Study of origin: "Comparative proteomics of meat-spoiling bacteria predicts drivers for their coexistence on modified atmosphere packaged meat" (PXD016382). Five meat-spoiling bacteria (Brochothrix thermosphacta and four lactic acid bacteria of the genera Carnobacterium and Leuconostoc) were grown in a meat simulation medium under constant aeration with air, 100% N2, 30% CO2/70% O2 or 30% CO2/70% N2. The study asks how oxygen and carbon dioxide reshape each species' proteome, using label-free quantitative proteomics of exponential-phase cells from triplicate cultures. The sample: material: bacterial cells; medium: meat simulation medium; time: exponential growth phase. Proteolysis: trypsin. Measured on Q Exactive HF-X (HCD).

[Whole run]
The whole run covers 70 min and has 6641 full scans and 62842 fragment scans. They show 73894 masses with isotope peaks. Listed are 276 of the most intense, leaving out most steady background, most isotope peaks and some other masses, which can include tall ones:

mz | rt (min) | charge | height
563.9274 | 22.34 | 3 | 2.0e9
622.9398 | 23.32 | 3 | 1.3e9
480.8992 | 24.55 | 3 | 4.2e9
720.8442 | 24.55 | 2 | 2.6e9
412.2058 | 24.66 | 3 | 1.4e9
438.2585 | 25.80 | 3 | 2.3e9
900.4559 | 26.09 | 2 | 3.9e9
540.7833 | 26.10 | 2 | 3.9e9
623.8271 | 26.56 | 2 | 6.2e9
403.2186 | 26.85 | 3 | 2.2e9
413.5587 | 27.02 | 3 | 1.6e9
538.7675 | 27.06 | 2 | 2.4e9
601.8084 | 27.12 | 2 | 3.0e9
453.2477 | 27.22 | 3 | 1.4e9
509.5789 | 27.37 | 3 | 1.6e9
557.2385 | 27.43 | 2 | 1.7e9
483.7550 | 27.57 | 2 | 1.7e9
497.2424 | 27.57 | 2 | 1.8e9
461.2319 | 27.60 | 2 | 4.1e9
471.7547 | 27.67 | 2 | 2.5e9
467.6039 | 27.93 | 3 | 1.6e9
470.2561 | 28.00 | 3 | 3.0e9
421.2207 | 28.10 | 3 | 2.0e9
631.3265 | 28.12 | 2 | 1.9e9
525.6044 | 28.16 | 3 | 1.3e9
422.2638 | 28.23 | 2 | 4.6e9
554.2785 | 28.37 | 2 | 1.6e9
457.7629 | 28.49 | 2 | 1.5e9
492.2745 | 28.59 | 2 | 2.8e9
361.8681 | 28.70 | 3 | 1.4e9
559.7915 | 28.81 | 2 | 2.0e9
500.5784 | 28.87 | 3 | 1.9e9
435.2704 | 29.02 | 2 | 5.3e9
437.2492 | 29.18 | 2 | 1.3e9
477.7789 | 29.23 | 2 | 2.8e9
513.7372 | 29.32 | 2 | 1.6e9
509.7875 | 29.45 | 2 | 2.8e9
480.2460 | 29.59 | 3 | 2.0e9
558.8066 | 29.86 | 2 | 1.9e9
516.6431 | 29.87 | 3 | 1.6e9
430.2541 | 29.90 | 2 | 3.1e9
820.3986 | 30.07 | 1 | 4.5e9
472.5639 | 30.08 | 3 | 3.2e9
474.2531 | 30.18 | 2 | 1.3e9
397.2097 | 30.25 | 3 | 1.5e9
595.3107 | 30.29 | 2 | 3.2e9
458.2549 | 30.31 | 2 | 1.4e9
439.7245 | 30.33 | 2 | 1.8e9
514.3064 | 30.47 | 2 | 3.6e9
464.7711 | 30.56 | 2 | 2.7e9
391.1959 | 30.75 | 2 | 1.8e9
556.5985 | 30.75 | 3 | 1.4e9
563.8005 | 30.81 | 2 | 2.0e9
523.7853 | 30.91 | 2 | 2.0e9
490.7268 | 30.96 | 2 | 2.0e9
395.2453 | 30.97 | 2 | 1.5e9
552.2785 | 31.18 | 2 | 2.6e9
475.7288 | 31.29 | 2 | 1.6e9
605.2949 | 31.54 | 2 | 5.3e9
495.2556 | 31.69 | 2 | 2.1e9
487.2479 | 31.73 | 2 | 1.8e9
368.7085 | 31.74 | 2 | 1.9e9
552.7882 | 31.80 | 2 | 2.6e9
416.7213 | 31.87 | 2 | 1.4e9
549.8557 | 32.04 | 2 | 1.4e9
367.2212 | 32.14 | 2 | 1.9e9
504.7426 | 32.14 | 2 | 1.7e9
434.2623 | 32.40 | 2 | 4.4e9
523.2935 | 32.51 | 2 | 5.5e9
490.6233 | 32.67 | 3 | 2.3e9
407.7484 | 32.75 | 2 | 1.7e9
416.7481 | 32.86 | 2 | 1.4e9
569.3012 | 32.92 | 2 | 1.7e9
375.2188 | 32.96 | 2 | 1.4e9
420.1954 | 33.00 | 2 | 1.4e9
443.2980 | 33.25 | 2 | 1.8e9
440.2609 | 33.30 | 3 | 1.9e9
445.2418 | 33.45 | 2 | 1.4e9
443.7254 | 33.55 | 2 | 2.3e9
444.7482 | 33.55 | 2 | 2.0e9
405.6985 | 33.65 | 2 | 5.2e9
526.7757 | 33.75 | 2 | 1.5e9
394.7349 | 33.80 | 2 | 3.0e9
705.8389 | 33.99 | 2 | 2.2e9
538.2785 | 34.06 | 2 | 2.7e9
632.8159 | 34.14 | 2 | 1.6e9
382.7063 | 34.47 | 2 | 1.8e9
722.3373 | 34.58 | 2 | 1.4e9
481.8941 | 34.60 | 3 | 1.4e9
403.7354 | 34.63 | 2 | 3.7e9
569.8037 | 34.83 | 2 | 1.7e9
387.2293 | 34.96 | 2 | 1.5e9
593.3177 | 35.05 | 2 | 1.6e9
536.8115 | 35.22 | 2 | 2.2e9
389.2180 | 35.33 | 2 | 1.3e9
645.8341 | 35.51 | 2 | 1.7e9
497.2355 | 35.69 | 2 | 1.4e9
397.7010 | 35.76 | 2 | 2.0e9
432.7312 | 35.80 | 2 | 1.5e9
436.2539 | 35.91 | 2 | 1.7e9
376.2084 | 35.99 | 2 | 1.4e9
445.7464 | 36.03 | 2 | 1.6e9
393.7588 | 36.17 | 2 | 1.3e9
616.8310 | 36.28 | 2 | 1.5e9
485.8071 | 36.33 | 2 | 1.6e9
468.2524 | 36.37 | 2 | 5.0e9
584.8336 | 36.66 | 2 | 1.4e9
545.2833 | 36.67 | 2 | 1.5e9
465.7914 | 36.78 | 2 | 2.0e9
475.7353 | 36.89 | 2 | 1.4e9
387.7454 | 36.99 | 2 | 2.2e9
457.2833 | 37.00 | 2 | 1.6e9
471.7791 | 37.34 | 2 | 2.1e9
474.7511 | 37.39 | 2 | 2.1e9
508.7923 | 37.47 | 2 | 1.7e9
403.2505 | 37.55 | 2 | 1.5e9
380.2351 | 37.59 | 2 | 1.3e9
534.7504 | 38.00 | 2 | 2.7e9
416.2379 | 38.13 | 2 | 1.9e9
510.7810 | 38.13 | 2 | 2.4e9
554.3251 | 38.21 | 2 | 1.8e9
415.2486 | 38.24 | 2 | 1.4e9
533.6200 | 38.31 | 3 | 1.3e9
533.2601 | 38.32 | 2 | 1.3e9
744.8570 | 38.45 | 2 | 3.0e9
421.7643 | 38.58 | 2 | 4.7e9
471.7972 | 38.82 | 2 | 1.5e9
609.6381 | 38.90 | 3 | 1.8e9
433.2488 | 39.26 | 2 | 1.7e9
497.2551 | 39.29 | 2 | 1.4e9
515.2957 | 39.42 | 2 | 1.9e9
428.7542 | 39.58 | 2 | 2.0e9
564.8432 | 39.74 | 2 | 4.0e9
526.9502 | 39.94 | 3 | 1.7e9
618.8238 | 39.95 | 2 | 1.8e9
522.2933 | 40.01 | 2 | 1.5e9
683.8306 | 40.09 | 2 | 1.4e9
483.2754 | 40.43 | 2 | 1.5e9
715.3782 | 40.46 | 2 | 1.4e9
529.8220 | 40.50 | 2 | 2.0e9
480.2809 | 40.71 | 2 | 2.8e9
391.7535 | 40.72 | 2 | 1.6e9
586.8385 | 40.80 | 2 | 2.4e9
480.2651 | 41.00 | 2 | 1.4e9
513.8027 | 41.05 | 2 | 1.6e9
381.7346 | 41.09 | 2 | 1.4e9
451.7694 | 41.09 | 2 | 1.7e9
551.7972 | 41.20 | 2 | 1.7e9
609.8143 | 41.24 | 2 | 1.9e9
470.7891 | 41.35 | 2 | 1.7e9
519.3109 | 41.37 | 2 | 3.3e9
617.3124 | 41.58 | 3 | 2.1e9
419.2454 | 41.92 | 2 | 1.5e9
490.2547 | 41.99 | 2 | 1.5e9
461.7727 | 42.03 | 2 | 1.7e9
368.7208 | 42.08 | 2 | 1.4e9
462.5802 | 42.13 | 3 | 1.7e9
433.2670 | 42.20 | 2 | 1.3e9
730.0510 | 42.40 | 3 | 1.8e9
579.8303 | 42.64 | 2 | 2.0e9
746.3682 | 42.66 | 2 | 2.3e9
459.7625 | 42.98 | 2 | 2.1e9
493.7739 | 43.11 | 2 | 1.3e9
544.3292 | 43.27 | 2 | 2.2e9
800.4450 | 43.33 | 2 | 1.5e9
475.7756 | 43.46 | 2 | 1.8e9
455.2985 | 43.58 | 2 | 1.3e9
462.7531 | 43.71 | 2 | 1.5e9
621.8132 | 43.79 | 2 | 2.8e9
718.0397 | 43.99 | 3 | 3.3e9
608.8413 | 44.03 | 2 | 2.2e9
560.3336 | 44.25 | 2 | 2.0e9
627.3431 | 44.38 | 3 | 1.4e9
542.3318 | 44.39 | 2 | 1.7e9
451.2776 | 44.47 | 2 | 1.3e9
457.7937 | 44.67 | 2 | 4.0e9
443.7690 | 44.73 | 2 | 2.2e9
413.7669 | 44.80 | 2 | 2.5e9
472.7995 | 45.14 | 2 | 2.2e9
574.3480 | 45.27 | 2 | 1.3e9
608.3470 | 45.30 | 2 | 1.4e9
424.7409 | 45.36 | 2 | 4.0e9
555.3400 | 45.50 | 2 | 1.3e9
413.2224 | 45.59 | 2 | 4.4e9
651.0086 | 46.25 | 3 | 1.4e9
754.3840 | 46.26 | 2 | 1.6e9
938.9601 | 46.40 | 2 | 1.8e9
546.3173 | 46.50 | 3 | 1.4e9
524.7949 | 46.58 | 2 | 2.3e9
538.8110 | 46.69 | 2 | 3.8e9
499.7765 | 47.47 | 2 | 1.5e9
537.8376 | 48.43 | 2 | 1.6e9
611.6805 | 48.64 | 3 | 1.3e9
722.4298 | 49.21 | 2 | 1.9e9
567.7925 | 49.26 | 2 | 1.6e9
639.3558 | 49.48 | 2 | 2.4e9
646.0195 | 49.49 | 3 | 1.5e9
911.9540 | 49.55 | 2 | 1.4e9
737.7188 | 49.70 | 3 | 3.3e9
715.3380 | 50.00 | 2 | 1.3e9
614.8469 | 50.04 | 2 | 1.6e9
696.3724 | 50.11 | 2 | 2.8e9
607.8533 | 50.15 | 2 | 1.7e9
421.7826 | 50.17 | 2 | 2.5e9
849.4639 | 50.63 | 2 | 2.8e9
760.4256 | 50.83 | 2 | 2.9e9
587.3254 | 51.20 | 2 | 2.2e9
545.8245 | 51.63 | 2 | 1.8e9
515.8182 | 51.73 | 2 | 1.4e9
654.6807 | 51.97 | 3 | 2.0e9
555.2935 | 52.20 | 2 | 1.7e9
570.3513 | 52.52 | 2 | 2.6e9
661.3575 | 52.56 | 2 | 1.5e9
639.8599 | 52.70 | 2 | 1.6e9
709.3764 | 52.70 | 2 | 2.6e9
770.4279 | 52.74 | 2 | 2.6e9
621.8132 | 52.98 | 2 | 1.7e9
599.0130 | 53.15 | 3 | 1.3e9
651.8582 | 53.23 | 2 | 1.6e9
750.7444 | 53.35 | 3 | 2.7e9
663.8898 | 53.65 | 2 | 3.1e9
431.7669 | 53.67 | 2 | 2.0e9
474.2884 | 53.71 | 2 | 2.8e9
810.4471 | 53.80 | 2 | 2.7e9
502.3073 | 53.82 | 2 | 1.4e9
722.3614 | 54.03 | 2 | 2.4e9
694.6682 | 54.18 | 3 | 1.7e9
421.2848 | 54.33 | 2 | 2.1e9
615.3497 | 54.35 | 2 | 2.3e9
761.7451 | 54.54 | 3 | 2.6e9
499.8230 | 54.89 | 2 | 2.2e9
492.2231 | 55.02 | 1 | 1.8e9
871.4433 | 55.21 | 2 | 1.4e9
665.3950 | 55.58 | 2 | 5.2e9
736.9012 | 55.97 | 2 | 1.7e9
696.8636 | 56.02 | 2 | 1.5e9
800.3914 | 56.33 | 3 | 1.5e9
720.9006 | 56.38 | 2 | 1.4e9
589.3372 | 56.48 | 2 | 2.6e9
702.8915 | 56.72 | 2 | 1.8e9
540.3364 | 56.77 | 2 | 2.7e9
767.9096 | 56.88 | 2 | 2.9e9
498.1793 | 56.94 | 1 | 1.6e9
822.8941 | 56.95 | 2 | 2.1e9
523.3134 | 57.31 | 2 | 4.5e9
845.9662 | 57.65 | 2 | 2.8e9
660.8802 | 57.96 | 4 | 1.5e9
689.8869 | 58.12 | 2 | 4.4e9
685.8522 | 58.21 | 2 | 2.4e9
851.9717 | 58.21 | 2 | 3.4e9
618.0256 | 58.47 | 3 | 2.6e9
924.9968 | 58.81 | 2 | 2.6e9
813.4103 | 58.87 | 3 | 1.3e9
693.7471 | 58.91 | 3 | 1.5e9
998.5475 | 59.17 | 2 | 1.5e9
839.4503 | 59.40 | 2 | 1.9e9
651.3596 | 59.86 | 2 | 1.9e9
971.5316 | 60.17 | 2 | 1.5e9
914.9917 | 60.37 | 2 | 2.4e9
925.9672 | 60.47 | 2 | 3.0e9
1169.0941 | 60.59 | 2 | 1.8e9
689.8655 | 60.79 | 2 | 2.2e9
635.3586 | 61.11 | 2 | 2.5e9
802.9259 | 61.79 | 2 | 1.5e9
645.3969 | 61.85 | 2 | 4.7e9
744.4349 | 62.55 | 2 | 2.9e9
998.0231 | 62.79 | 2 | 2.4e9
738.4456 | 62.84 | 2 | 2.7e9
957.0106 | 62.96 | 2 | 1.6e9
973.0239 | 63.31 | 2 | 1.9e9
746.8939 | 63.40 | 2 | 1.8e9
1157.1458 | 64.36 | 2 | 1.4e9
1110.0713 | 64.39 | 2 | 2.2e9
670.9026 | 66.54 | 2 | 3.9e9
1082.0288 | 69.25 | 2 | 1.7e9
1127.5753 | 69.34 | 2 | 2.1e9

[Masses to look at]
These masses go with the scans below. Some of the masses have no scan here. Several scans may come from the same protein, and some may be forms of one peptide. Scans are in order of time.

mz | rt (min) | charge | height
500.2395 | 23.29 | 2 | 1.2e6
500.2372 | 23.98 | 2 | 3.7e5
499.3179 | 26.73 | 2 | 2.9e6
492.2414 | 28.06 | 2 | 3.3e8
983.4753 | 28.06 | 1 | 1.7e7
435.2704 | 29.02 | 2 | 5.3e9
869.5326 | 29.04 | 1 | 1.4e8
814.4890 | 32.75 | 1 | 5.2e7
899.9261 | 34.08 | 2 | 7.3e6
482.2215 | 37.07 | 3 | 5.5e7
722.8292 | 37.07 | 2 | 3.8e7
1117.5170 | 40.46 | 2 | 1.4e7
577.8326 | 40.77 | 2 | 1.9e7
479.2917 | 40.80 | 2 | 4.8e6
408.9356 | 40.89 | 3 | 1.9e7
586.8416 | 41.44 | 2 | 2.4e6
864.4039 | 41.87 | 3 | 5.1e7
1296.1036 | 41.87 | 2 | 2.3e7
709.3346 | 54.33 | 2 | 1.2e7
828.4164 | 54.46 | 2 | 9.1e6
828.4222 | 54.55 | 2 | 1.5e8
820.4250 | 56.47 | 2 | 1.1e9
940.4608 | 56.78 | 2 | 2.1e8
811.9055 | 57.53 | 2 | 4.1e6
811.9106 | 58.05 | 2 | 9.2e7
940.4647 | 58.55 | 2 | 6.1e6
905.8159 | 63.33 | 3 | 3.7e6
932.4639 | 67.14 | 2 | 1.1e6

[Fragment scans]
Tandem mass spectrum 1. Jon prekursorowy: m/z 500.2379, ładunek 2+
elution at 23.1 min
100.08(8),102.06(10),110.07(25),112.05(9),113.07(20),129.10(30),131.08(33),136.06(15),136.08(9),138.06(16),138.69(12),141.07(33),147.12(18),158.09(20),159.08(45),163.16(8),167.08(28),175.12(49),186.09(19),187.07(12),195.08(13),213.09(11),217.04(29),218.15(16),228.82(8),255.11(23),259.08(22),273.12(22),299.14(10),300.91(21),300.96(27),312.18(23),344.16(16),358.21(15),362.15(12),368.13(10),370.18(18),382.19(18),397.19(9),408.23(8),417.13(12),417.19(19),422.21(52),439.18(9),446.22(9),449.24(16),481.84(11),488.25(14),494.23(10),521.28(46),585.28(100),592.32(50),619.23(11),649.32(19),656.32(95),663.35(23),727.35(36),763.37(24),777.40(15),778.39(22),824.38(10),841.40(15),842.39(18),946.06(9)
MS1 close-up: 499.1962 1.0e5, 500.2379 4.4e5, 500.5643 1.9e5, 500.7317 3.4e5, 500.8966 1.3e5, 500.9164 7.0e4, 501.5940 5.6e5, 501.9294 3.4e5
Leading candidate: GTNAAYGM[Oxidation]AK
Confidence: almost certain
Protein: Glycerol dehydrogenase (RAK27_13715, A0AAW9K559)
Peak assignments: 585.28 y5, 656.32 y6, 422.21 y4, 592.32 y6-64, 521.28 y5-64, 159.08 b2, 727.35 y7, 131.08 a2, 141.07 b2-18, 129.10 y1-18, 663.35 y7-64, 255.11 b3-18, 273.12 b3, 147.12 y1, 218.15 y2, 344.16 b4, 358.21 y4-64, 841.40 y8, 777.40 y8-64, 824.38 y8-17, 368.13 YGM[Oxidation] internal, 397.19 b5-18, 136.08 Imm-Y

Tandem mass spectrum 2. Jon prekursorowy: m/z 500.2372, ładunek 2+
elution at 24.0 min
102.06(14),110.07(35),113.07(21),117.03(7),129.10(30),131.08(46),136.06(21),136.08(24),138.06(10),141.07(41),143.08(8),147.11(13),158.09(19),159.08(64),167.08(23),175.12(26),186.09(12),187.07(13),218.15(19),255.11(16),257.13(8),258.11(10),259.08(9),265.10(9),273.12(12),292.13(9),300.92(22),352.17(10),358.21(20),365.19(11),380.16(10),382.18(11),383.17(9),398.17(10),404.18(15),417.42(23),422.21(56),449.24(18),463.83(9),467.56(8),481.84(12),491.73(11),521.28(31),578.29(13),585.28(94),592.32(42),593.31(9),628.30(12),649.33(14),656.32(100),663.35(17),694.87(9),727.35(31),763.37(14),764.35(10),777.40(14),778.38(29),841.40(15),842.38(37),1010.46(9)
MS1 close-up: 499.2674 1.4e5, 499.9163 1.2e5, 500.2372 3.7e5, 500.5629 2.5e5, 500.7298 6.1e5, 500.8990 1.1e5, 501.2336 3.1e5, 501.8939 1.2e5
Same precursor as scan 1. Shared peaks include that scan's b3, y1, y2, y4, y5, y6, y7 and y8.
Leading candidate: GTNAAYGM[Oxidation]AK
Confidence: almost certain
Protein: Glycerol dehydrogenase (RAK27_13715, A0AAW9K559)
Peak assignments: 656.32 y6, 585.28 y5, 159.08 b2, 422.21 y4, 131.08 a2, 592.32 y6-64, 141.07 b2-18, 521.28 y5-64, 727.35 y7, 129.10 y1-18, 136.08 Imm-Y, 358.21 y4-64, 218.15 y2, 158.09 NA-28 internal, 663.35 y7-64, 255.11 b3-18, 841.40 y8, 777.40 y8-64, 147.11 y1, 273.12 b3, 186.09 NA internal, 365.19 y3, 491.73 precursor-17^2, 398.17 b5-17, 292.13 AYG internal, 143.08 AA internal, 257.13 NAA internal
Another precursor seems to contribute: QM[Oxidation]TEMVNAEHHR/3 at m/z 500.23, with 175.12 y1, 449.24 y3, 578.29 y4, 649.33 y5, 763.37 y6

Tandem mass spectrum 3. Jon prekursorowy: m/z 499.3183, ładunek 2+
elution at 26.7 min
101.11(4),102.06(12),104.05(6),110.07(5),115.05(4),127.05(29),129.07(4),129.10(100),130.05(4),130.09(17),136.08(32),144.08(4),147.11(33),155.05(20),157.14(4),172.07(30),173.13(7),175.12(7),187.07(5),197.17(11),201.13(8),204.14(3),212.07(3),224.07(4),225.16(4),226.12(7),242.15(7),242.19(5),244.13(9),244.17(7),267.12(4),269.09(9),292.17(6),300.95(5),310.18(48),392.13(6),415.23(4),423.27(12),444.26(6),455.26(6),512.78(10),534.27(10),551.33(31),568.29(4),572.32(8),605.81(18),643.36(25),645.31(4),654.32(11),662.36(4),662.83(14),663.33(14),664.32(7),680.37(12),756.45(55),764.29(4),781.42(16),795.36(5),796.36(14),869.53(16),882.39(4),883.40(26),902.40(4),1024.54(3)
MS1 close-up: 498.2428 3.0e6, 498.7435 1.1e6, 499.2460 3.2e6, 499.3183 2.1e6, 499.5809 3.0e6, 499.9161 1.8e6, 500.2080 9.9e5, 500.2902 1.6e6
Leading candidate: KIIAQAPTR
Confidence: almost certain
Protein: Glycerol dehydrogenase (RAK27_13715, A0AAW9K559)
Peak assignments: 756.45 y7, 643.36 y6, 869.53 y8, 572.32 y5, 175.12 y1, 444.26 y4, 242.19 b2, 101.11 a1, 225.16 b2-17

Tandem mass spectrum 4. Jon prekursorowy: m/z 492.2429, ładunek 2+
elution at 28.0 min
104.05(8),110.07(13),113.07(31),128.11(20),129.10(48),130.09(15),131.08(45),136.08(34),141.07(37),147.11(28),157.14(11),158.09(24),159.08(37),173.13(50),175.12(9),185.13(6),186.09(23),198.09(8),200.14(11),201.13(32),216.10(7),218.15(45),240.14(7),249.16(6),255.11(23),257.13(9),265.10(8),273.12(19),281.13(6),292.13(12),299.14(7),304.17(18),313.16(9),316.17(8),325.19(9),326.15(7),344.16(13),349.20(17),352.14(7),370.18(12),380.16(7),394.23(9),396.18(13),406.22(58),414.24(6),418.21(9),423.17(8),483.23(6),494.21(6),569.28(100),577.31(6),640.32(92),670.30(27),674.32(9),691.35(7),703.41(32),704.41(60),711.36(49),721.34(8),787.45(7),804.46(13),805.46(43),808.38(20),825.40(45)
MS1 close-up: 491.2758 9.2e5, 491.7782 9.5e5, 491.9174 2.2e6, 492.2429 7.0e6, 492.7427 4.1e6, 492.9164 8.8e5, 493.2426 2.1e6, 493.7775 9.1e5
Relative to scan 2, the neutral mass is about 15.99 Da lighter. Recurring here: scan 2's b2, b3, y1 and y2. Shifted by that mass: that scan's y3 to 349.20, y4 to 406.22, y5 to 569.28, y6 to 640.32, y7 to 711.36.
Leading candidate: GTNAAYGMAK
Confidence: almost certain
Protein: Glycerol dehydrogenase (RAK27_13715, A0AAW9K559)
Peak assignments: 569.28 y5, 640.32 y6, 406.22 y4, 711.36 y7, 129.10 y1-18, 825.40 y8, 218.15 y2, 131.08 a2, 159.08 b2, 141.07 b2-18, 136.08 Imm-Y, 201.13 y2-17, 147.11 y1, 158.09 NA-28 internal, 255.11 b3-18, 186.09 NA internal, 808.38 y8-17, 273.12 b3, 349.20 y3, 130.09 y1-17, 344.16 b4, 292.13 AYG internal, 200.14 y2-18, 257.13 NAA internal, 423.17 AYGM internal, 104.05 Imm-M, 316.17 a4, 198.09 TN-18 internal, 352.14 YGM internal, 216.10 TN internal, 326.15 b4-18, 483.23 precursor-18^2

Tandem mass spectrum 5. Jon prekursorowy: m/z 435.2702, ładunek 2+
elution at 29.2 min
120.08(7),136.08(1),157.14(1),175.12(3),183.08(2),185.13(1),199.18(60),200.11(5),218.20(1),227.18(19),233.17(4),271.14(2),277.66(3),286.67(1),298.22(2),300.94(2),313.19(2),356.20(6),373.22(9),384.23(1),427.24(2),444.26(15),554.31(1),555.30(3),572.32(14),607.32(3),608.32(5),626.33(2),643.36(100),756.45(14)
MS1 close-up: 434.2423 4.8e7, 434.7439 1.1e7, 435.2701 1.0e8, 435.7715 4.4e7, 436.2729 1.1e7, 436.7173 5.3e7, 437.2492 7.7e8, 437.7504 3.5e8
Against scan 3, the neutral mass is about 128.10 Da lighter. Shared peaks include scan 3's y1, y4, y5, y6 and y7.
Leading candidate: IIAQAPTR
Confidence: almost certain
Protein: Glycerol dehydrogenase (RAK27_13715, A0AAW9K559)
Peak assignments: 643.36 y6, 199.18 a2, 227.18 b2, 444.26 y4, 572.32 y5, 756.45 y7, 373.22 y3, 356.20 y3-17, 200.11 AQ internal, 555.30 y5-17, 277.66 y5-18^2, 175.12 y1, 298.22 b3, 427.24 y4-17, 626.33 y6-17, 313.19 IAQ internal, 271.14 AQA internal, 185.13 IA internal, 157.14 IA-28 internal, 554.31 y5-18, 384.23 IAQA internal, 286.67 y5^2

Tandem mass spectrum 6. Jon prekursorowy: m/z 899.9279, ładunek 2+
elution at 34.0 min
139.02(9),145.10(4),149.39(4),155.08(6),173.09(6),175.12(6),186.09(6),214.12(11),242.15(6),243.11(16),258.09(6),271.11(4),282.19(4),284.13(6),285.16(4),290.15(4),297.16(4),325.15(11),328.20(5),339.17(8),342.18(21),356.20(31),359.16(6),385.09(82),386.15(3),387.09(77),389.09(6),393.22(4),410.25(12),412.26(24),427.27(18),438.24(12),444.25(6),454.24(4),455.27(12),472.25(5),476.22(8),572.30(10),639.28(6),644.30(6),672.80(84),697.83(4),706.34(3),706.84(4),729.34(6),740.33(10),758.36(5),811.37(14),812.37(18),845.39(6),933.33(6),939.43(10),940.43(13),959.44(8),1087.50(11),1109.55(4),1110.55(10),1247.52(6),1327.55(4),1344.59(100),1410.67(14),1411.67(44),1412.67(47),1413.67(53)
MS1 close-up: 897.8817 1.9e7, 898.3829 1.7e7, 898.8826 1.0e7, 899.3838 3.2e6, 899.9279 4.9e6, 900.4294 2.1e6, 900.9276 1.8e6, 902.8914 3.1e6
Leading candidate: VNAGLPC[Carbamidomethyl]GANSGEC[Carbamidomethyl]PPAK
Confidence: almost certain
Protein: Glycerol dehydrogenase (RAK27_13715, A0AAW9K559)
Peak assignments: 1344.59 y13, 672.80 y13^2, 356.20 NAGL internal, 412.26 y4, 342.18 b4, 427.27 a5, 243.11 NAG internal, 455.27 b5, 438.24 b5-17, 214.12 b2, 1087.50 y11, 325.15 b4-17, 572.30 y5, 959.44 y9, 729.34 y14^2, 242.15 AGL internal, 845.39 y8, 758.36 y7, 285.16 b3, 1327.55 y13-17, 386.15 PC[Carbamidomethyl]GA internal

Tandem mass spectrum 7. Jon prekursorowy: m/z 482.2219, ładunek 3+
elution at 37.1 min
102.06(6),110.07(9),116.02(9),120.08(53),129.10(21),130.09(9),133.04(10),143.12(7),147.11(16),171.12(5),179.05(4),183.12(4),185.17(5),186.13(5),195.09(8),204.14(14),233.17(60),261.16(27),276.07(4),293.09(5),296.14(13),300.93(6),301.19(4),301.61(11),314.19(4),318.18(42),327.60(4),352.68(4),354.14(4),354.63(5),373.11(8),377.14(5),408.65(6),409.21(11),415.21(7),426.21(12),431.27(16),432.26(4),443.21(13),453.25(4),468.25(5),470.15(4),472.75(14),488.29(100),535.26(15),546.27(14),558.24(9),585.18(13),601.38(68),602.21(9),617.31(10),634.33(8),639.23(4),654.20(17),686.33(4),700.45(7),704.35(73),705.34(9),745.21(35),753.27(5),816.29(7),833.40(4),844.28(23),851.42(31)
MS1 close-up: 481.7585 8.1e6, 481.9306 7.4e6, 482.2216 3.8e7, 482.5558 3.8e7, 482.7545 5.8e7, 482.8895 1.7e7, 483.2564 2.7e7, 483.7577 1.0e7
Leading candidate: GHN[Deamidated]C[Carbamidomethyl]DC[Carbamidomethyl]VIGLGGGK
Confidence: almost certain
Protein: Glycerol dehydrogenase (RAK27_13715, A0AAW9K559)
Peak assignments: 488.29 y6, 601.38 y7, 318.18 y4, 745.21 b6, 261.16 y3, 844.28 b7, 129.10 y1-18, 431.27 y5, 147.11 y1, 204.14 y2, 585.18 b5, 133.04 Imm-C(cam), 110.07 Imm-H, 130.09 y1-17, 195.09 b2, 373.11 b6^2, 816.29 a7, 700.45 y8, 293.09 b5^2, 186.13 y2-18, 470.15 b4, 301.19 y7^2

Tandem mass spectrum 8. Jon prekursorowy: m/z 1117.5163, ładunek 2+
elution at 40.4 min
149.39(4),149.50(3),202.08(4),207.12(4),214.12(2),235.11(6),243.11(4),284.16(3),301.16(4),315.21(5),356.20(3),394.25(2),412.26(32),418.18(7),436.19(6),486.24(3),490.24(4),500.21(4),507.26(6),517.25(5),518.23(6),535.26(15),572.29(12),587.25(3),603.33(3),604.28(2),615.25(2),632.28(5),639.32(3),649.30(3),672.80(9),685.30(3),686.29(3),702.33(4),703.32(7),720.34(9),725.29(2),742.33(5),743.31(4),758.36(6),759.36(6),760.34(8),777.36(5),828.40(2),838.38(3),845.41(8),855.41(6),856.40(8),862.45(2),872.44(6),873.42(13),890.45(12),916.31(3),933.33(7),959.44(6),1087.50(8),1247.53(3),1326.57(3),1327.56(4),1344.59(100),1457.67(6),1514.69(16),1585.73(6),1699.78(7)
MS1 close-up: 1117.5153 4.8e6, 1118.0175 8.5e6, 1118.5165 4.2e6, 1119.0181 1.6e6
Against scan 6, the neutral mass is about 435.18 Da heavier. The peaks in common include scan 6's y4, y5, y7, y9, y11, y13 and y13^2. Shifted by that mass: that scan's b2 to 649.30 (b6 here), b3 to 720.34 (b7 here), b4 to 777.36 (b8 here), b5 to 890.45 (b9 here).
Leading candidate: SFSNVNAGLPC[Carbamidomethyl]GANSGEC[Carbamidomethyl]PPAK
Confidence: almost certain
Protein: Glycerol dehydrogenase (RAK27_13715, A0AAW9K559)
Peak assignments: 1344.59 y13, 412.26 y4, 1514.69 y15, 535.26 b5, 873.42 b9-17, 572.29 y5, 890.45 b9, 720.34 b7, 672.80 y13^2, 760.34 b8-17, 1087.50 y11, 703.32 b7-17, 1699.78 y17, 418.18 b4-18, 518.23 b5-17, 436.19 b4, 758.36 y7, 959.44 y9, 507.26 a5, 235.11 b2, 759.36 b8-18, 1457.67 y14, 872.44 b9-18, 1585.73 y16, 517.25 b5-18, 777.36 b8, 632.28 b6-17, 315.21 y3, 702.33 b7-18, 1327.56 y13-17, 202.08 SN internal, 207.12 a2, 243.11 NAG internal, 301.16 SNV internal, 649.30 b6, 1326.57 y13-18, 1247.53 y12, 356.20 NAGL internal, 394.25 y4-18, 214.12 NV internal, 862.45 a9

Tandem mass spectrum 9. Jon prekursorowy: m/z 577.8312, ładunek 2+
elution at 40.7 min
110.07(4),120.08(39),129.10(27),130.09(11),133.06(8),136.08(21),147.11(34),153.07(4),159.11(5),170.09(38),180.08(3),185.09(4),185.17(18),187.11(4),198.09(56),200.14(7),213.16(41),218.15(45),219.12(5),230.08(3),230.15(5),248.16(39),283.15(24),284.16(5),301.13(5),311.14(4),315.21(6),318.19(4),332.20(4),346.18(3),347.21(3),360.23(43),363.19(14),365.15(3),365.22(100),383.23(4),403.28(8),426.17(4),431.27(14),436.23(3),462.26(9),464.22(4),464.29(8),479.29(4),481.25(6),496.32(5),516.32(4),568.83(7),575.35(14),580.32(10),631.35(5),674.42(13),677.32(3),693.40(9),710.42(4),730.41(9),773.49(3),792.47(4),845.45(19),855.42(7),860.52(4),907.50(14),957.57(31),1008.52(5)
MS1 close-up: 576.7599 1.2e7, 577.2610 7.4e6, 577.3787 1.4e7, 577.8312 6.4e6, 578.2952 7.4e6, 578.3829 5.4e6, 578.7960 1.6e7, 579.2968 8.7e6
Leading candidate: QS[Dehydrated]PSVVLVDTK
Confidence: highly likely
Protein: Glycerol dehydrogenase (RAK27_13715, A0AAW9K559)
Peak assignments: 198.09 b2, 248.16 y2, 170.09 a2, 147.11 y1, 957.57 y9, 129.10 y1-18, 363.19 y3, 575.35 y5, 907.50 b9, 674.42 y6, 130.09 y1-17, 580.32 b6, 462.26 y4, 693.40 b7, 568.83 precursor-18^2, 481.25 b5, 230.15 y2-18, 496.32 PSVVL internal, 284.16 PSV internal, 383.23 PSVV internal, 464.22 b5-17, 792.47 b8, 860.52 y8, 479.29 y9^2, 180.08 b2-18, 365.15 b4-17, 773.49 y7

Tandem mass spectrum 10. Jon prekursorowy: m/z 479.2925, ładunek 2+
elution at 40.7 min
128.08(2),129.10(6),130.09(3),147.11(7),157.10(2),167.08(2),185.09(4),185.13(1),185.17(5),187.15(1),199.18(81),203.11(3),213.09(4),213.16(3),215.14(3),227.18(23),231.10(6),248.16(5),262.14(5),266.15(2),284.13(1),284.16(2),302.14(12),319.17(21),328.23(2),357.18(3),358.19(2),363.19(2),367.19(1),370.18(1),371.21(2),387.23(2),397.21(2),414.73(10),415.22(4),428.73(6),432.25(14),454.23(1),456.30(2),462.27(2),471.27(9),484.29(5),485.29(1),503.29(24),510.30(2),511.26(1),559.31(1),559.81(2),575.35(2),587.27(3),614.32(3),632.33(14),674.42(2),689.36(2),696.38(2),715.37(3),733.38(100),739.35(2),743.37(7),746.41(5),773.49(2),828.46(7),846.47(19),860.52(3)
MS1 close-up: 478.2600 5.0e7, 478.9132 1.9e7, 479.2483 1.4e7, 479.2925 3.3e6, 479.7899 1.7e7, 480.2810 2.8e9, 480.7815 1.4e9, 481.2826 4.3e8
Relative to scan 9, the neutral mass is about 197.08 Da lighter. The two peak together, so the shorter may have broken off the longer in the ion source. The peaks in common include that scan's y1, y2, y3, y4, y5, y6, y7 and y8. Shifted by that mass: that scan's b5 to 284.16 (b3 here).
Leading candidate: PSVVLVDTK
Confidence: highly likely
Protein: Glycerol dehydrogenase (RAK27_13715, A0AAW9K559)
Peak assignments: 147.11 y1, 129.10 y1-18, 248.16 y2, 185.09 b2, 130.09 y1-17, 860.52 y8, 462.27 y4, 157.10 a2, 674.42 y6, 284.16 b3, 575.35 y5, 363.19 y3, 773.49 y7, 167.08 b2-18, 266.15 b3-18

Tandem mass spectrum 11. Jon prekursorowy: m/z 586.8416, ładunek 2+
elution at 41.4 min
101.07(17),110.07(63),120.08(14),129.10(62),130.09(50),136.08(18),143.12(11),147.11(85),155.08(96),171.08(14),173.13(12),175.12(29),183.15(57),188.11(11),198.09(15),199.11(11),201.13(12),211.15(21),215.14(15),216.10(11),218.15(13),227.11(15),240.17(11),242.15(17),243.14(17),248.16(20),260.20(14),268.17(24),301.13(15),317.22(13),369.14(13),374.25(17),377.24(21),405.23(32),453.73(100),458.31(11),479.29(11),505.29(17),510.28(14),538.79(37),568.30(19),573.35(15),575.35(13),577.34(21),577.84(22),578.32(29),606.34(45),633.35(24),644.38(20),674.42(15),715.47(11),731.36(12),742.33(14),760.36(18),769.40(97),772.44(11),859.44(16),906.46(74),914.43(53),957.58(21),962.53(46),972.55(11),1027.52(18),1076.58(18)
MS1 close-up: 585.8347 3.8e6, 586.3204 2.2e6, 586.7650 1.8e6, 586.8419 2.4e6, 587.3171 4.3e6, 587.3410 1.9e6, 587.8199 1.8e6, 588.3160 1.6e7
Relative to scan 9, this peptide measures about 18.02 Da heavier. Shared peaks include scan 9's y1, y2, y5, y6, y9 and y9^2.
Leading candidate: QSPSVVLVDTK
Confidence: highly likely
Protein: Glycerol dehydrogenase (RAK27_13715, A0AAW9K559)
Peak assignments: 147.11 y1, 129.10 y1-18, 130.09 y1-17, 577.84 precursor-18^2, 957.58 y9, 248.16 y2, 101.07 a1, 674.42 y6, 198.09 b2-18, 575.35 y5, 216.10 b2, 188.11 a2, 479.29 y9^2
Another precursor seems to contribute: FRDLTPEQQADVIAR/3 at m/z 586.98, with 175.12 y1, 458.31 y4, 573.35 y5, 633.35 b5, 644.38 y6, 772.44 y7, 859.44 b7

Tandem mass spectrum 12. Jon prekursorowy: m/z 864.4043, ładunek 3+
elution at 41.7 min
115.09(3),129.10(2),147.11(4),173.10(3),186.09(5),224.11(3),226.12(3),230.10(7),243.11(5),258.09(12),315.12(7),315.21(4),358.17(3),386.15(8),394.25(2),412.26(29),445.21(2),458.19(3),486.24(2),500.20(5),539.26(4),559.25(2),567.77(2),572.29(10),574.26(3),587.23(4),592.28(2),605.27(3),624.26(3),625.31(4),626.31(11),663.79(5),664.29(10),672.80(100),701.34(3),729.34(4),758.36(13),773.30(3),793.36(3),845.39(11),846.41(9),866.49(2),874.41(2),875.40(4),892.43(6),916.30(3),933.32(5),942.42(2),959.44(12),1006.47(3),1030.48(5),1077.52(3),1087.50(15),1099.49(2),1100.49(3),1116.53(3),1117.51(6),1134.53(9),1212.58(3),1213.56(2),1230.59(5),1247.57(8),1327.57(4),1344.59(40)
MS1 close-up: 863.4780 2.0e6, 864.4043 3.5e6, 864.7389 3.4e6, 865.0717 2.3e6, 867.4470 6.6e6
Against scan 8, the neutral mass is about 357.17 Da heavier. The peaks in common include scan 8's y3, y4, y5, y7, y9, y11, y13 and y13^2. Shifted by that mass: scan 8's b2 to 592.28 (b6 here), b4 to 793.36 (b8 here), b5 to 892.43 (b9 here), b6 to 1006.47 (b10 here), b7 to 1077.52 (b11 here).
Leading candidate: ATANSFSNVNAGLPC[Carbamidomethyl]GANSGEC[Carbamidomethyl]PPAK
Confidence: almost certain
Protein: Glycerol dehydrogenase (RAK27_13715, A0AAW9K559)
Peak assignments: 672.80 y13^2, 1344.59 y13, 412.26 y4, 1087.50 y11, 758.36 y7, 959.44 y9, 258.09 PC[Carbamidomethyl] internal, 845.39 y8, 664.29 y13-17^2, 572.29 y5, 1134.53 b12, 386.15 PC[Carbamidomethyl]GA internal, 315.12 PC[Carbamidomethyl]G internal, 230.10 PC[Carbamidomethyl]-28 internal, 1117.51 y22^2, 892.43 b9, 1230.59 b13-17, 500.20 PC[Carbamidomethyl]GAN internal, 186.09 AN internal, 663.79 y13-18^2, 1030.48 y10, 243.11 NAG internal, 315.21 y3, 1327.57 y13-17, 729.34 y14^2, 875.40 b9-17, 587.23 PC[Carbamidomethyl]GANS internal, 147.11 y1, 624.26 y12^2, 358.17 b4, 173.10 b2, 574.26 b6-18, 226.12 b3-18, 1116.53 b12-18, 1077.52 b11, 793.36 b8, 1006.47 b10, 701.34 y6, 129.10 y1-18, 592.28 b6, 874.41 b9-18, 445.21 b5, 394.25 y4-18

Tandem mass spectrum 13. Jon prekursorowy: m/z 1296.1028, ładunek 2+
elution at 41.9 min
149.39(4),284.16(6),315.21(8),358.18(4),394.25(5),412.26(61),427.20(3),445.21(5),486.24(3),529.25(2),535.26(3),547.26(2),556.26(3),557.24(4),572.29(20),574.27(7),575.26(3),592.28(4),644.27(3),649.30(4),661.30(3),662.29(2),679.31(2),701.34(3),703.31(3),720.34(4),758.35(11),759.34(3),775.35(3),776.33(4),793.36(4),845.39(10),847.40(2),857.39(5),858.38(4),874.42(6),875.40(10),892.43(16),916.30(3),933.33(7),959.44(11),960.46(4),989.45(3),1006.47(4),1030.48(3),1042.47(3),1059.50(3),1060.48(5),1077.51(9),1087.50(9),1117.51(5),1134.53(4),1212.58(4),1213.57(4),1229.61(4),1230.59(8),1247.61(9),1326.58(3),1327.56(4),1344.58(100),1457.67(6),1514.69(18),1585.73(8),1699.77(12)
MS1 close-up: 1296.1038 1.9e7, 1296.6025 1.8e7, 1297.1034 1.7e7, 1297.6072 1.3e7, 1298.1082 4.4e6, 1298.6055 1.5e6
The same neutral mass as scan 12, at another charge and at about the same time. The peaks in common include scan 12's y6, y7, y8, y9, y10, y11, y13 and y22^2.
Leading candidate: ATANSFSNVNAGLPC[Carbamidomethyl]GANSGEC[Carbamidomethyl]PPAK
Confidence: almost certain
Protein: Glycerol dehydrogenase (RAK27_13715, A0AAW9K559)
Peak assignments: 1344.58 y13, 412.26 y4, 572.29 y5, 1514.69 y15, 892.43 b9, 1699.77 y17, 758.35 y7, 959.44 y9, 875.40 b9-17, 845.39 y8, 1247.61 b13, 1087.50 y11, 1077.51 b11, 315.21 y3, 1585.73 y16, 1230.59 b13-17, 574.27 b6-18, 874.42 b9-18, 1457.67 y14, 1060.48 b11-17, 445.21 b5, 1117.51 y22^2, 394.25 y4-18, 776.33 b8-17, 793.36 b8, 1229.61 b13-18, 592.28 b6, 1006.47 b10, 1134.53 b12, 358.18 b4, 1327.56 y13-17, 989.45 b10-17, 775.35 b8-18, 1030.48 y10, 661.30 b7-18, 427.20 b5-18, 575.26 b6-17, 701.34 y6, 1326.58 y13-18, 1059.50 b11-18, 662.29 b7-17, 679.31 b7

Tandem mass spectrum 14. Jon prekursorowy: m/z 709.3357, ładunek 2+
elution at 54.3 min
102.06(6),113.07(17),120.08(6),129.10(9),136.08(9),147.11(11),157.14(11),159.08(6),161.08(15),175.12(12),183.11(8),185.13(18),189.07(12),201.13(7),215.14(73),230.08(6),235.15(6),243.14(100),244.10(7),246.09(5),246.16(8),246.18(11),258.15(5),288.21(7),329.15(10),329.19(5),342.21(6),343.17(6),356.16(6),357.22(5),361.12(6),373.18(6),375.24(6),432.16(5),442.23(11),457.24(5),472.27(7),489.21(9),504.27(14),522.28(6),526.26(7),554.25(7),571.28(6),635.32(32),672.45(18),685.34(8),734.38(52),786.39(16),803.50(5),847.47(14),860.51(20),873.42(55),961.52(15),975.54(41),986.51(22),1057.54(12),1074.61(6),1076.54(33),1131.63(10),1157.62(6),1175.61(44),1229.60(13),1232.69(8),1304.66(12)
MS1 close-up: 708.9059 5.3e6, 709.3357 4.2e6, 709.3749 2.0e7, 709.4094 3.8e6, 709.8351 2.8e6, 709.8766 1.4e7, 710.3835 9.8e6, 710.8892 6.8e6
Leading candidate: GMGDALSTYFEAR
Confidence: almost certain
Protein: Glycerol dehydrogenase (RAK27_13715, A0AAW9K559)
Peak assignments: 873.42 y7, 986.51 y8, 786.39 y6, 161.08 a2, 1229.60 y11, 175.12 y1, 189.07 b2, 1057.54 y9, 136.08 Imm-Y, 246.16 y2, 685.34 y5, 244.10 GDA internal, 522.28 y4, 361.12 b4, 120.08 Imm-F, 102.06 Imm-E, 246.09 b3, 432.16 b5

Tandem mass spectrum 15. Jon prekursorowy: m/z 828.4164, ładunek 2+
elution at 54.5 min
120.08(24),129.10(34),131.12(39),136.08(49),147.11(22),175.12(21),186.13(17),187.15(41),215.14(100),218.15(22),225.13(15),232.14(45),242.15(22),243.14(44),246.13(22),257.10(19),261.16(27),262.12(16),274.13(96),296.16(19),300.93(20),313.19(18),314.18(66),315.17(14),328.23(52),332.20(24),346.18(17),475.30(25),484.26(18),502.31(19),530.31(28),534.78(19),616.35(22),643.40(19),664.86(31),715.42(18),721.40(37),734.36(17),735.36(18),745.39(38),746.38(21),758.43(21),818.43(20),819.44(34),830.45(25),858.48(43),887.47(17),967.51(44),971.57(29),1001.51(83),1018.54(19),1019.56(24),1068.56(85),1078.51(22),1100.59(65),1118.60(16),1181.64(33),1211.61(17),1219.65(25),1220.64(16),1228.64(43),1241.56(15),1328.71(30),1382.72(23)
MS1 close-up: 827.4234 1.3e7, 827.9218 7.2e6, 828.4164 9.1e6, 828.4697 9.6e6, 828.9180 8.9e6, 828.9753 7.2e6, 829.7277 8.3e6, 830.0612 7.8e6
Leading candidate: LC[Carbamidomethyl]YTM[Oxidation]LLENGLNAK
Confidence: highly likely
Protein: Glycerol dehydrogenase (RAK27_13715, A0AAW9K559)
Peak assignments: 274.13 b2, 1100.59 y10-18, 136.08 Imm-Y, 858.48 y8, 745.39 y7, 129.10 y1-18, 971.57 y9, 1219.65 y11, 332.20 y3, 1382.72 y12, 246.13 a2, 218.15 y2, 147.11 y1, 616.35 y6, 502.31 y5, 1118.60 y10, 315.17 y3-17
Another precursor seems to contribute: ELALQVNEDIANIGR/2 at m/z 827.95, with 175.12 y1, 232.14 y2, 243.14 b2, 314.18 b3, 530.31 y5, 643.40 y6, 758.43 y7, 887.47 y8, 1001.51 y9, 1228.64 y11

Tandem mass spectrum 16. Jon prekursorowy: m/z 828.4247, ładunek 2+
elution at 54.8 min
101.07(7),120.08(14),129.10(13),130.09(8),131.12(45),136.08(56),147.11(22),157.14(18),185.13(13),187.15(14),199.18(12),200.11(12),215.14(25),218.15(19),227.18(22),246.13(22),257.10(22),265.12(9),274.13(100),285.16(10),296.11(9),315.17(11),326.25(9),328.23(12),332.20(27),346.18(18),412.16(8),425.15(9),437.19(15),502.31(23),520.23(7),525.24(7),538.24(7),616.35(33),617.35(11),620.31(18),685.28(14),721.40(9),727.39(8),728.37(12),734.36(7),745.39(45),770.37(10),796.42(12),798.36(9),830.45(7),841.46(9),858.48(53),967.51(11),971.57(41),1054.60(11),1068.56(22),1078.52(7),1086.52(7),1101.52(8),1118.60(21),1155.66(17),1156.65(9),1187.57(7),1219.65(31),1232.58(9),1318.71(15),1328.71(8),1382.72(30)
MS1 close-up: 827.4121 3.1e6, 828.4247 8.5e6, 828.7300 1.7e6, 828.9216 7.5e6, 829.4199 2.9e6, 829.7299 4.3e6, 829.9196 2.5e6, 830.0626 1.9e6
Same precursor as scan 15 and at about the same time. The peaks in common include that scan's y5, y6, y7, y8, y9, y10, y11 and y12.
Leading candidate: LC[Carbamidomethyl]YTM[Oxidation]LLENGLNAK
Confidence: almost certain
Protein: Glycerol dehydrogenase (RAK27_13715, A0AAW9K559)
Peak assignments: 274.13 b2, 136.08 Imm-Y, 858.48 y8, 745.39 y7, 971.57 y9, 616.35 y6, 1219.65 y11, 1382.72 y12, 332.20 y3, 502.31 y5, 227.18 LL internal, 147.11 y1, 246.13 a2, 1118.60 y10, 218.15 y2, 1155.66 y11-64, 437.19 b3, 1318.71 y12-64, 685.28 b5, 129.10 y1-18, 796.42 precursor-64^2, 199.18 LL-28 internal, 728.37 y7-17, 1054.60 y10-64, 315.17 y3-17, 285.16 NGL internal, 770.37 a6, 798.36 b6, 425.15 C[Carbamidomethyl]YT internal, 841.46 y8-17, 265.12 YT internal, 412.16 YTM[Oxidation] internal, 130.09 y1-17, 734.36 b6-64, 538.24 b4, 520.23 b4-18, 525.24 YTM[Oxidation]L internal

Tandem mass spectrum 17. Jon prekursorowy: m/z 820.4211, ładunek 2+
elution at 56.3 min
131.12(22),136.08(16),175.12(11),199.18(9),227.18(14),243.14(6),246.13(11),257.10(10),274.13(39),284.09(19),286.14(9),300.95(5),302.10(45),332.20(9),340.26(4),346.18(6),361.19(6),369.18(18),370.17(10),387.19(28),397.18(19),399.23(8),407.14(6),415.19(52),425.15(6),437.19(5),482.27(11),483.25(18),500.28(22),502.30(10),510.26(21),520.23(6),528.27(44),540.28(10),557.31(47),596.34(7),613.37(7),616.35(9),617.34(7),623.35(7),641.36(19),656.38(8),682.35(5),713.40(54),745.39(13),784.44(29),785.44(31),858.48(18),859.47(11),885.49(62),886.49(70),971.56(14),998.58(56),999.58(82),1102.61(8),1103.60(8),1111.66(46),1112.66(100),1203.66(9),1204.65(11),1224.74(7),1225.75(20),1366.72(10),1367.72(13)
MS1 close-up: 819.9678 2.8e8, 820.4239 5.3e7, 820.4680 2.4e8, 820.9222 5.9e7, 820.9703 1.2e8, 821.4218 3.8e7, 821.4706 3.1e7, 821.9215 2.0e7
Relative to scan 15, this peptide measures about 15.99 Da lighter. Shared peaks include that scan's b2, y3, y5, y6, y7, y8 and y9. Shifted by that mass: that scan's y10 to 1102.61, y11 to 1203.66, y12 to 1366.72.
Leading candidate: LC[Carbamidomethyl]YTMLLENGLNAK
Confidence: highly likely
Protein: Glycerol dehydrogenase (RAK27_13715, A0AAW9K559)
Peak assignments: 274.13 b2, 858.48 y8, 136.08 Imm-Y, 971.56 y9, 745.39 y7, 1367.72 y12 isotope, 246.13 a2, 1366.72 y12, 502.30 y5, 1203.66 y11, 616.35 y6, 332.20 y3, 1103.60 y10 isotope, 1102.61 y10, 520.23 b4-18, 437.19 b3

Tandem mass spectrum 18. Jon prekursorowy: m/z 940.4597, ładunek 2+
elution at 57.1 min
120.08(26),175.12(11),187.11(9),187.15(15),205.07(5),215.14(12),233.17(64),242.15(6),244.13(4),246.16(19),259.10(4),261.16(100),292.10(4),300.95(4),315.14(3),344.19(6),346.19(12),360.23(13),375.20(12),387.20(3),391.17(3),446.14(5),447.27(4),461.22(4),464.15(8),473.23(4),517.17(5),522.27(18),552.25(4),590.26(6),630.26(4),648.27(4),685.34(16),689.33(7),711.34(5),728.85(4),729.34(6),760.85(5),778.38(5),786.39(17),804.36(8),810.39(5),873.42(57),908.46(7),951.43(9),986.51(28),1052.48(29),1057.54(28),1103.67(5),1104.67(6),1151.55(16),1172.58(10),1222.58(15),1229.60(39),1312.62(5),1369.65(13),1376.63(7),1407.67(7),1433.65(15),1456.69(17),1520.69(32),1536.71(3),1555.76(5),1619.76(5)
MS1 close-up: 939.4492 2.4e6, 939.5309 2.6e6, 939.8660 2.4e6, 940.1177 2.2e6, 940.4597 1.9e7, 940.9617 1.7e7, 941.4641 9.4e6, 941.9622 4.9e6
Compared with scan 14, the neutral mass is about 462.25 Da heavier. Recurring here: scan 14's y2, y4, y5, y6, y7, y8, y9 and y11.
Leading candidate: FLVSGM[Oxidation]GDALSTYFEAR
Confidence: almost certain
Protein: Glycerol dehydrogenase (RAK27_13715, A0AAW9K559)
Peak assignments: 261.16 b2, 233.17 a2, 873.42 y7, 1229.60 y11, 1520.69 y14, 1057.54 y9, 986.51 y8, 120.08 Imm-F, 246.16 y2, 522.27 y4, 786.39 y6, 1456.69 y14-64, 685.34 y5, 1433.65 y13, 360.23 b3, 1369.65 y13-64, 375.20 y3, 175.12 y1, 1172.58 y10, 187.11 VS internal, 908.46 precursor-64^2, 1376.63 y12, 729.34 y14-64^2 isotope, 810.39 y15^2, 1619.76 y15, 1312.62 y12-64, 205.07 GM[Oxidation] internal, 778.38 y15-64^2, 1555.76 y15-64, 760.85 y14^2, 292.10 SGM[Oxidation] internal, 728.85 y14-64^2, 244.13 VSG internal, 391.17 VSGM[Oxidation] internal
Another precursor seems to contribute: TLEEGQAVTFDVEDGNR/2 at m/z 940.45, with 215.14 b2, 344.19 b3, 346.19 y3, 461.22 y4, 473.23 b4, 590.26 y5, 689.33 y6, 804.36 y7, 951.43 y8, 1052.48 y9, 1151.55 y10, 1222.58 y11, 1407.67 y13, 1536.71 y14

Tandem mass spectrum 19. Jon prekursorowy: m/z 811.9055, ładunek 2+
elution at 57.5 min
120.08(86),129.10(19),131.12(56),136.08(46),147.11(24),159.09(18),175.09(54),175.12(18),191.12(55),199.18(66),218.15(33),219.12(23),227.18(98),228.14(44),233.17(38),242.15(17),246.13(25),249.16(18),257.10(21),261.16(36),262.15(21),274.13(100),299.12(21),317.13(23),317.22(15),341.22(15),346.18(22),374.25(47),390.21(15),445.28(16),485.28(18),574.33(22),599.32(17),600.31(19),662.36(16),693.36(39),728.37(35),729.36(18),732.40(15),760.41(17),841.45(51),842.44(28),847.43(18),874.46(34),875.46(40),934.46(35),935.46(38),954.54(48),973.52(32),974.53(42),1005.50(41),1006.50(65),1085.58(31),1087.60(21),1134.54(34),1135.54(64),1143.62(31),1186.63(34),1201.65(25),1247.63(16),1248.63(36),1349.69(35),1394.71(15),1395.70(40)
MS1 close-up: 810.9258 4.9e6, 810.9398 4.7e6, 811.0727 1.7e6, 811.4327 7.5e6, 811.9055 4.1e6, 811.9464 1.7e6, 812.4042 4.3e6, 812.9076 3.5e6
Compared with scan 17, this peptide measures about 17.03 Da lighter. Recurring here: scan 17's b2. Shifted by that mass: that scan's y5 to 485.28, y6 to 599.32, y7 to 728.37, y8 to 841.45, y9 to 954.54.
Leading candidate: LC[Carbamidomethyl]YTMLLENGLN[Ammonia-loss]AK
Confidence: about even
Alternative assignments: LC[Carbamidomethyl]YTMLLEN[Ammonia-loss]GLNAK (less likely)
Too few site-determining ions to place the modification firmly.
Protein: Glycerol dehydrogenase (RAK27_13715, A0AAW9K559), if the peptide is right
Peak assignments for the first candidate: 274.13 b2, 841.45 y8, 954.54 y9, 136.08 Imm-Y, 728.37 y7, 1349.69 y12, 1186.63 y11, 218.15 y2, 1085.58 y10, 246.13 a2, 147.11 y1, 346.18 TML internal, 129.10 y1-18, 485.28 y5, 599.32 y6

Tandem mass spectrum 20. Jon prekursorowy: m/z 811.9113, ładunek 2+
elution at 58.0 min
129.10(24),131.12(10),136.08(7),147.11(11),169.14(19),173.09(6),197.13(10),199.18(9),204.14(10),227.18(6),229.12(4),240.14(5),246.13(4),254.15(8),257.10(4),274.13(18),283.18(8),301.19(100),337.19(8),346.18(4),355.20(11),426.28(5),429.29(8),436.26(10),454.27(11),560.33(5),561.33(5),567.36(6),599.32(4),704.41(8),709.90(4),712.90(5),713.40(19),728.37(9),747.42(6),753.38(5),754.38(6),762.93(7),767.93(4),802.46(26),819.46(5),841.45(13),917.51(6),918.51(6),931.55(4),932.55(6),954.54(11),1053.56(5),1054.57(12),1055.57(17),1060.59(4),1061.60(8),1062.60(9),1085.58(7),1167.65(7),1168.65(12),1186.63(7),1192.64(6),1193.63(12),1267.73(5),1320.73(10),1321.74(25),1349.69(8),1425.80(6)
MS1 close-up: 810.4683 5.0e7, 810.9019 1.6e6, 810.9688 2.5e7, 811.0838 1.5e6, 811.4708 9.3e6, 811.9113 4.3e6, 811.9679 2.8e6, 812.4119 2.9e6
Leading candidate: LC[Carbamidomethyl]YTMLLEN[Ammonia-loss]GLNAK
Confidence: less likely
Alternative assignments: LC[Carbamidomethyl]YTMLLENGLN[Ammonia-loss]AK (less likely)
Too few site-determining ions to place the modification firmly.
Protein: Glycerol dehydrogenase (RAK27_13715, A0AAW9K559), if the peptide is right
Peak assignments for the first candidate: 129.10 y1-18, 274.13 b2, 841.45 y8, 954.54 y9, 147.11 y1, 728.37 y7, 1349.69 y12, 136.08 Imm-Y, 1186.63 y11, 1085.58 y10, 246.13 a2, 599.32 y6

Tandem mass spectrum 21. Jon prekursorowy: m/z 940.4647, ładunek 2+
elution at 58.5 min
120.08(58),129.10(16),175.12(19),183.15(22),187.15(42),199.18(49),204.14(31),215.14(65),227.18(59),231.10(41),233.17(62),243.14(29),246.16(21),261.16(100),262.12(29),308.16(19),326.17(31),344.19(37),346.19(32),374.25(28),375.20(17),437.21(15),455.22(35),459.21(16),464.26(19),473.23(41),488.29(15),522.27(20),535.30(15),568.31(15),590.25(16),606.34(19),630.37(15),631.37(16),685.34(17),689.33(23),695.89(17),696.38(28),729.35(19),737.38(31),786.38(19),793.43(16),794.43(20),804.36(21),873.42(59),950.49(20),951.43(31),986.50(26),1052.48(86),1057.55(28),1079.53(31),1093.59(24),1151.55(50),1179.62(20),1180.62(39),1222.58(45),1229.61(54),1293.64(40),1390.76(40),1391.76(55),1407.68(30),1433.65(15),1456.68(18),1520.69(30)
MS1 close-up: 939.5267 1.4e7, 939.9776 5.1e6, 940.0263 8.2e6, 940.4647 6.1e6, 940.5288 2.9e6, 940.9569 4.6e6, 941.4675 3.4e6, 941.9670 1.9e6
The same precursor as scan 18. The peaks in common include scan 18's y5, y6, y7, y8, y9, y11, y13 and y14.
Leading candidate: FLVSGM[Oxidation]GDALSTYFEAR
Confidence: almost certain
Protein: Glycerol dehydrogenase (RAK27_13715, A0AAW9K559)
Peak assignments: 261.16 b2, 233.17 a2, 873.42 y7, 120.08 Imm-F, 1229.61 y11, 1520.69 y14, 1057.55 y9, 986.50 y8, 246.16 y2, 522.27 y4, 786.38 y6, 175.12 y1, 1456.68 y14-64, 375.20 y3, 685.34 y5, 1433.65 y13
Another precursor seems to contribute: LLFNPISGEIYGAQAVGK/2 at m/z 939.03, with 204.14 y2, 227.18 b2, 374.25 b3, 488.29 b4, 630.37 y7, 793.43 y8, 1179.62 y12

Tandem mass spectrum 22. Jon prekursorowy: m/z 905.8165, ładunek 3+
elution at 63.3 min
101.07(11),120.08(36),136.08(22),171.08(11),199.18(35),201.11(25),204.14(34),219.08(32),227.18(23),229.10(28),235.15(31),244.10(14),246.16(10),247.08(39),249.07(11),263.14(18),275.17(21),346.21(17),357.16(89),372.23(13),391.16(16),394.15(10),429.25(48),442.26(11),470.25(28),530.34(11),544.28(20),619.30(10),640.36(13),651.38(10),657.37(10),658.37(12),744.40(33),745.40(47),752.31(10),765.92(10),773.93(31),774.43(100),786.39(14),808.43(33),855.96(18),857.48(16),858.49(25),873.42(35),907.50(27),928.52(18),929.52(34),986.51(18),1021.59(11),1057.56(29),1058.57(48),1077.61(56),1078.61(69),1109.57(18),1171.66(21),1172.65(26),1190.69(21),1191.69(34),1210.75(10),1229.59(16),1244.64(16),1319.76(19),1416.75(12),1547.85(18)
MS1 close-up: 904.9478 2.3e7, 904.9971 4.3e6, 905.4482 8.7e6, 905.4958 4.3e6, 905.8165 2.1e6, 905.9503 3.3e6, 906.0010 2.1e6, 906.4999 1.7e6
Leading candidate: IIAQAPTRFLVSGMGDALSTYFEAR at M+1
Confidence: highly likely
Protein: Glycerol dehydrogenase (RAK27_13715, A0AAW9K559)
Peak assignments: 120.08 Imm-F, 873.42 y7, 199.18 a2, 227.18 b2, 136.08 Imm-Y, 986.51 y8, 1109.57 y20^2, 855.96 b17-18^2, 1229.59 y11, 1244.64 y23^2, 786.39 y6, 101.07 Imm-Q, 1210.75 b11, 246.16 y2

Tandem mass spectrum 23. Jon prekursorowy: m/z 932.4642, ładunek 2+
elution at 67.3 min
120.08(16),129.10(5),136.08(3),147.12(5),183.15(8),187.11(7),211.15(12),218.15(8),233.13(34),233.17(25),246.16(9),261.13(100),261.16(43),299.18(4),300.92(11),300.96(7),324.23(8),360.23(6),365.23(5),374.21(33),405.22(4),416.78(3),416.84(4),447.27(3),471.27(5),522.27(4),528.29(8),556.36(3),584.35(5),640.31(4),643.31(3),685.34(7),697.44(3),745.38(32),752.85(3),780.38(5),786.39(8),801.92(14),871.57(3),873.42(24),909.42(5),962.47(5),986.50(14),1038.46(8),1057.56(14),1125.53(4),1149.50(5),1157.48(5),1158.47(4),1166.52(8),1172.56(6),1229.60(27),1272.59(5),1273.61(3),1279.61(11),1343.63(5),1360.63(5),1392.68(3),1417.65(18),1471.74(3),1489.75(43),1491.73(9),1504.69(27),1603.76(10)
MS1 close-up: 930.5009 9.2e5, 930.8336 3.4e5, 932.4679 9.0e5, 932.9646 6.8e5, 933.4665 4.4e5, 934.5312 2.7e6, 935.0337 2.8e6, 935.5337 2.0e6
Compared with scan 18, the neutral mass is about 15.99 Da lighter. Recurring here: that scan's y4, y5, y6, y7, y8, y9, y10 and y11. Moved by the same mass, divided by the ion's charge: scan 18's y12 to 1360.63, y13 to 1417.65, y14 to 1504.69, y14^2 to 752.85, y15 to 1603.76.
Leading candidate: FLVSGMGDALSTYFEAR
Confidence: almost certain
Protein: Glycerol dehydrogenase (RAK27_13715, A0AAW9K559)
Peak assignments: 261.16 b2, 1229.60 y11, 1504.69 y14, 233.17 a2, 873.42 y7, 1417.65 y13, 120.08 Imm-F, 986.50 y8, 1057.56 y9, 1603.76 y15, 246.16 y2, 786.39 y6, 685.34 y5, 1172.56 y10, 360.23 b3, 1360.63 y12, 1343.63 y12-17, 522.27 y4, 1471.74 b14-18, 136.08 Imm-Y, 447.27 b4, 752.85 y14^2

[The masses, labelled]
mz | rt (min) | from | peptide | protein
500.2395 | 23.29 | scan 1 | GTNAAYGM[Oxidation]AK | Glycerol dehydrogenase (A0AAW9K559)
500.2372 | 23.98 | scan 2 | GTNAAYGM[Oxidation]AK | Glycerol dehydrogenase (A0AAW9K559)
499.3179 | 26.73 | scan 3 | KIIAQAPTR | Glycerol dehydrogenase (A0AAW9K559)
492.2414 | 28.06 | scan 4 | GTNAAYGMAK | Glycerol dehydrogenase (A0AAW9K559)
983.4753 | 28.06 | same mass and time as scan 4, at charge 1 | GTNAAYGMAK | Glycerol dehydrogenase (A0AAW9K559)
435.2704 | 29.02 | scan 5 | IIAQAPTR | Glycerol dehydrogenase (A0AAW9K559)
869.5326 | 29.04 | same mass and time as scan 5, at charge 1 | IIAQAPTR | Glycerol dehydrogenase (A0AAW9K559)
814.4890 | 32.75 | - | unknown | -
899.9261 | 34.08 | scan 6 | VNAGLPC[Carbamidomethyl]GANSGEC[Carbamidomethyl]PPAK | Glycerol dehydrogenase (A0AAW9K559)
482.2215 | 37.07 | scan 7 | GHN[Deamidated]C[Carbamidomethyl]DC[Carbamidomethyl]VIGLGGGK | Glycerol dehydrogenase (A0AAW9K559)
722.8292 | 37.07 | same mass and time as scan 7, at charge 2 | GHN[Deamidated]C[Carbamidomethyl]DC[Carbamidomethyl]VIGLGGGK | Glycerol dehydrogenase (A0AAW9K559)
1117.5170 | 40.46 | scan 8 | SFSNVNAGLPC[Carbamidomethyl]GANSGEC[Carbamidomethyl]PPAK | Glycerol dehydrogenase (A0AAW9K559)
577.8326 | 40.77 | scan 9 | QS[Dehydrated]PSVVLVDTK | Glycerol dehydrogenase (A0AAW9K559)
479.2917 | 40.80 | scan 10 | PSVVLVDTK | Glycerol dehydrogenase (A0AAW9K559)
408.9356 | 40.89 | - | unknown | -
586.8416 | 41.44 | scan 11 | QSPSVVLVDTK | Glycerol dehydrogenase (A0AAW9K559)
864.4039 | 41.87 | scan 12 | ATANSFSNVNAGLPC[Carbamidomethyl]GANSGEC[Carbamidomethyl]PPAK | Glycerol dehydrogenase (A0AAW9K559)
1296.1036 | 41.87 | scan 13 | ATANSFSNVNAGLPC[Carbamidomethyl]GANSGEC[Carbamidomethyl]PPAK | Glycerol dehydrogenase (A0AAW9K559)
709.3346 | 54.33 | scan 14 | GMGDALSTYFEAR | Glycerol dehydrogenase (A0AAW9K559)
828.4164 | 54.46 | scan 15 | LC[Carbamidomethyl]YTM[Oxidation]LLENGLNAK | Glycerol dehydrogenase (A0AAW9K559)
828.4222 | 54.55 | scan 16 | LC[Carbamidomethyl]YTM[Oxidation]LLENGLNAK | Glycerol dehydrogenase (A0AAW9K559)
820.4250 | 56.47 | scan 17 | LC[Carbamidomethyl]YTMLLENGLNAK | Glycerol dehydrogenase (A0AAW9K559)
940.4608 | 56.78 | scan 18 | FLVSGM[Oxidation]GDALSTYFEAR | Glycerol dehydrogenase (A0AAW9K559)
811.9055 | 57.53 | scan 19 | LC[Carbamidomethyl]YTMLLENGLN[Ammonia-loss]AK (uncertain) | Glycerol dehydrogenase (A0AAW9K559), if the peptide is right
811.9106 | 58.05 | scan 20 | LC[Carbamidomethyl]YTMLLEN[Ammonia-loss]GLNAK (only a guess) | Glycerol dehydrogenase (A0AAW9K559), if the peptide is right
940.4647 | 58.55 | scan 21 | FLVSGM[Oxidation]GDALSTYFEAR | Glycerol dehydrogenase (A0AAW9K559)
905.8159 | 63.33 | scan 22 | IIAQAPTRFLVSGMGDALSTYFEAR at M+1 | Glycerol dehydrogenase (A0AAW9K559)
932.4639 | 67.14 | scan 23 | FLVSGMGDALSTYFEAR | Glycerol dehydrogenase (A0AAW9K559)

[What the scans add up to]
- Scans 1, 2, 3, 4, 5, 6, 7, 8, 9, 10, 11, 12, 13, 14, 15, 16, 17, 18, 21, 22 and 23: 13 peptides of Glycerol dehydrogenase (RAK27_13715, A0AAW9K559). These scans cover residues 82-95 and 143-228 of its 377 residues. Scans 19 and 20 may belong here too.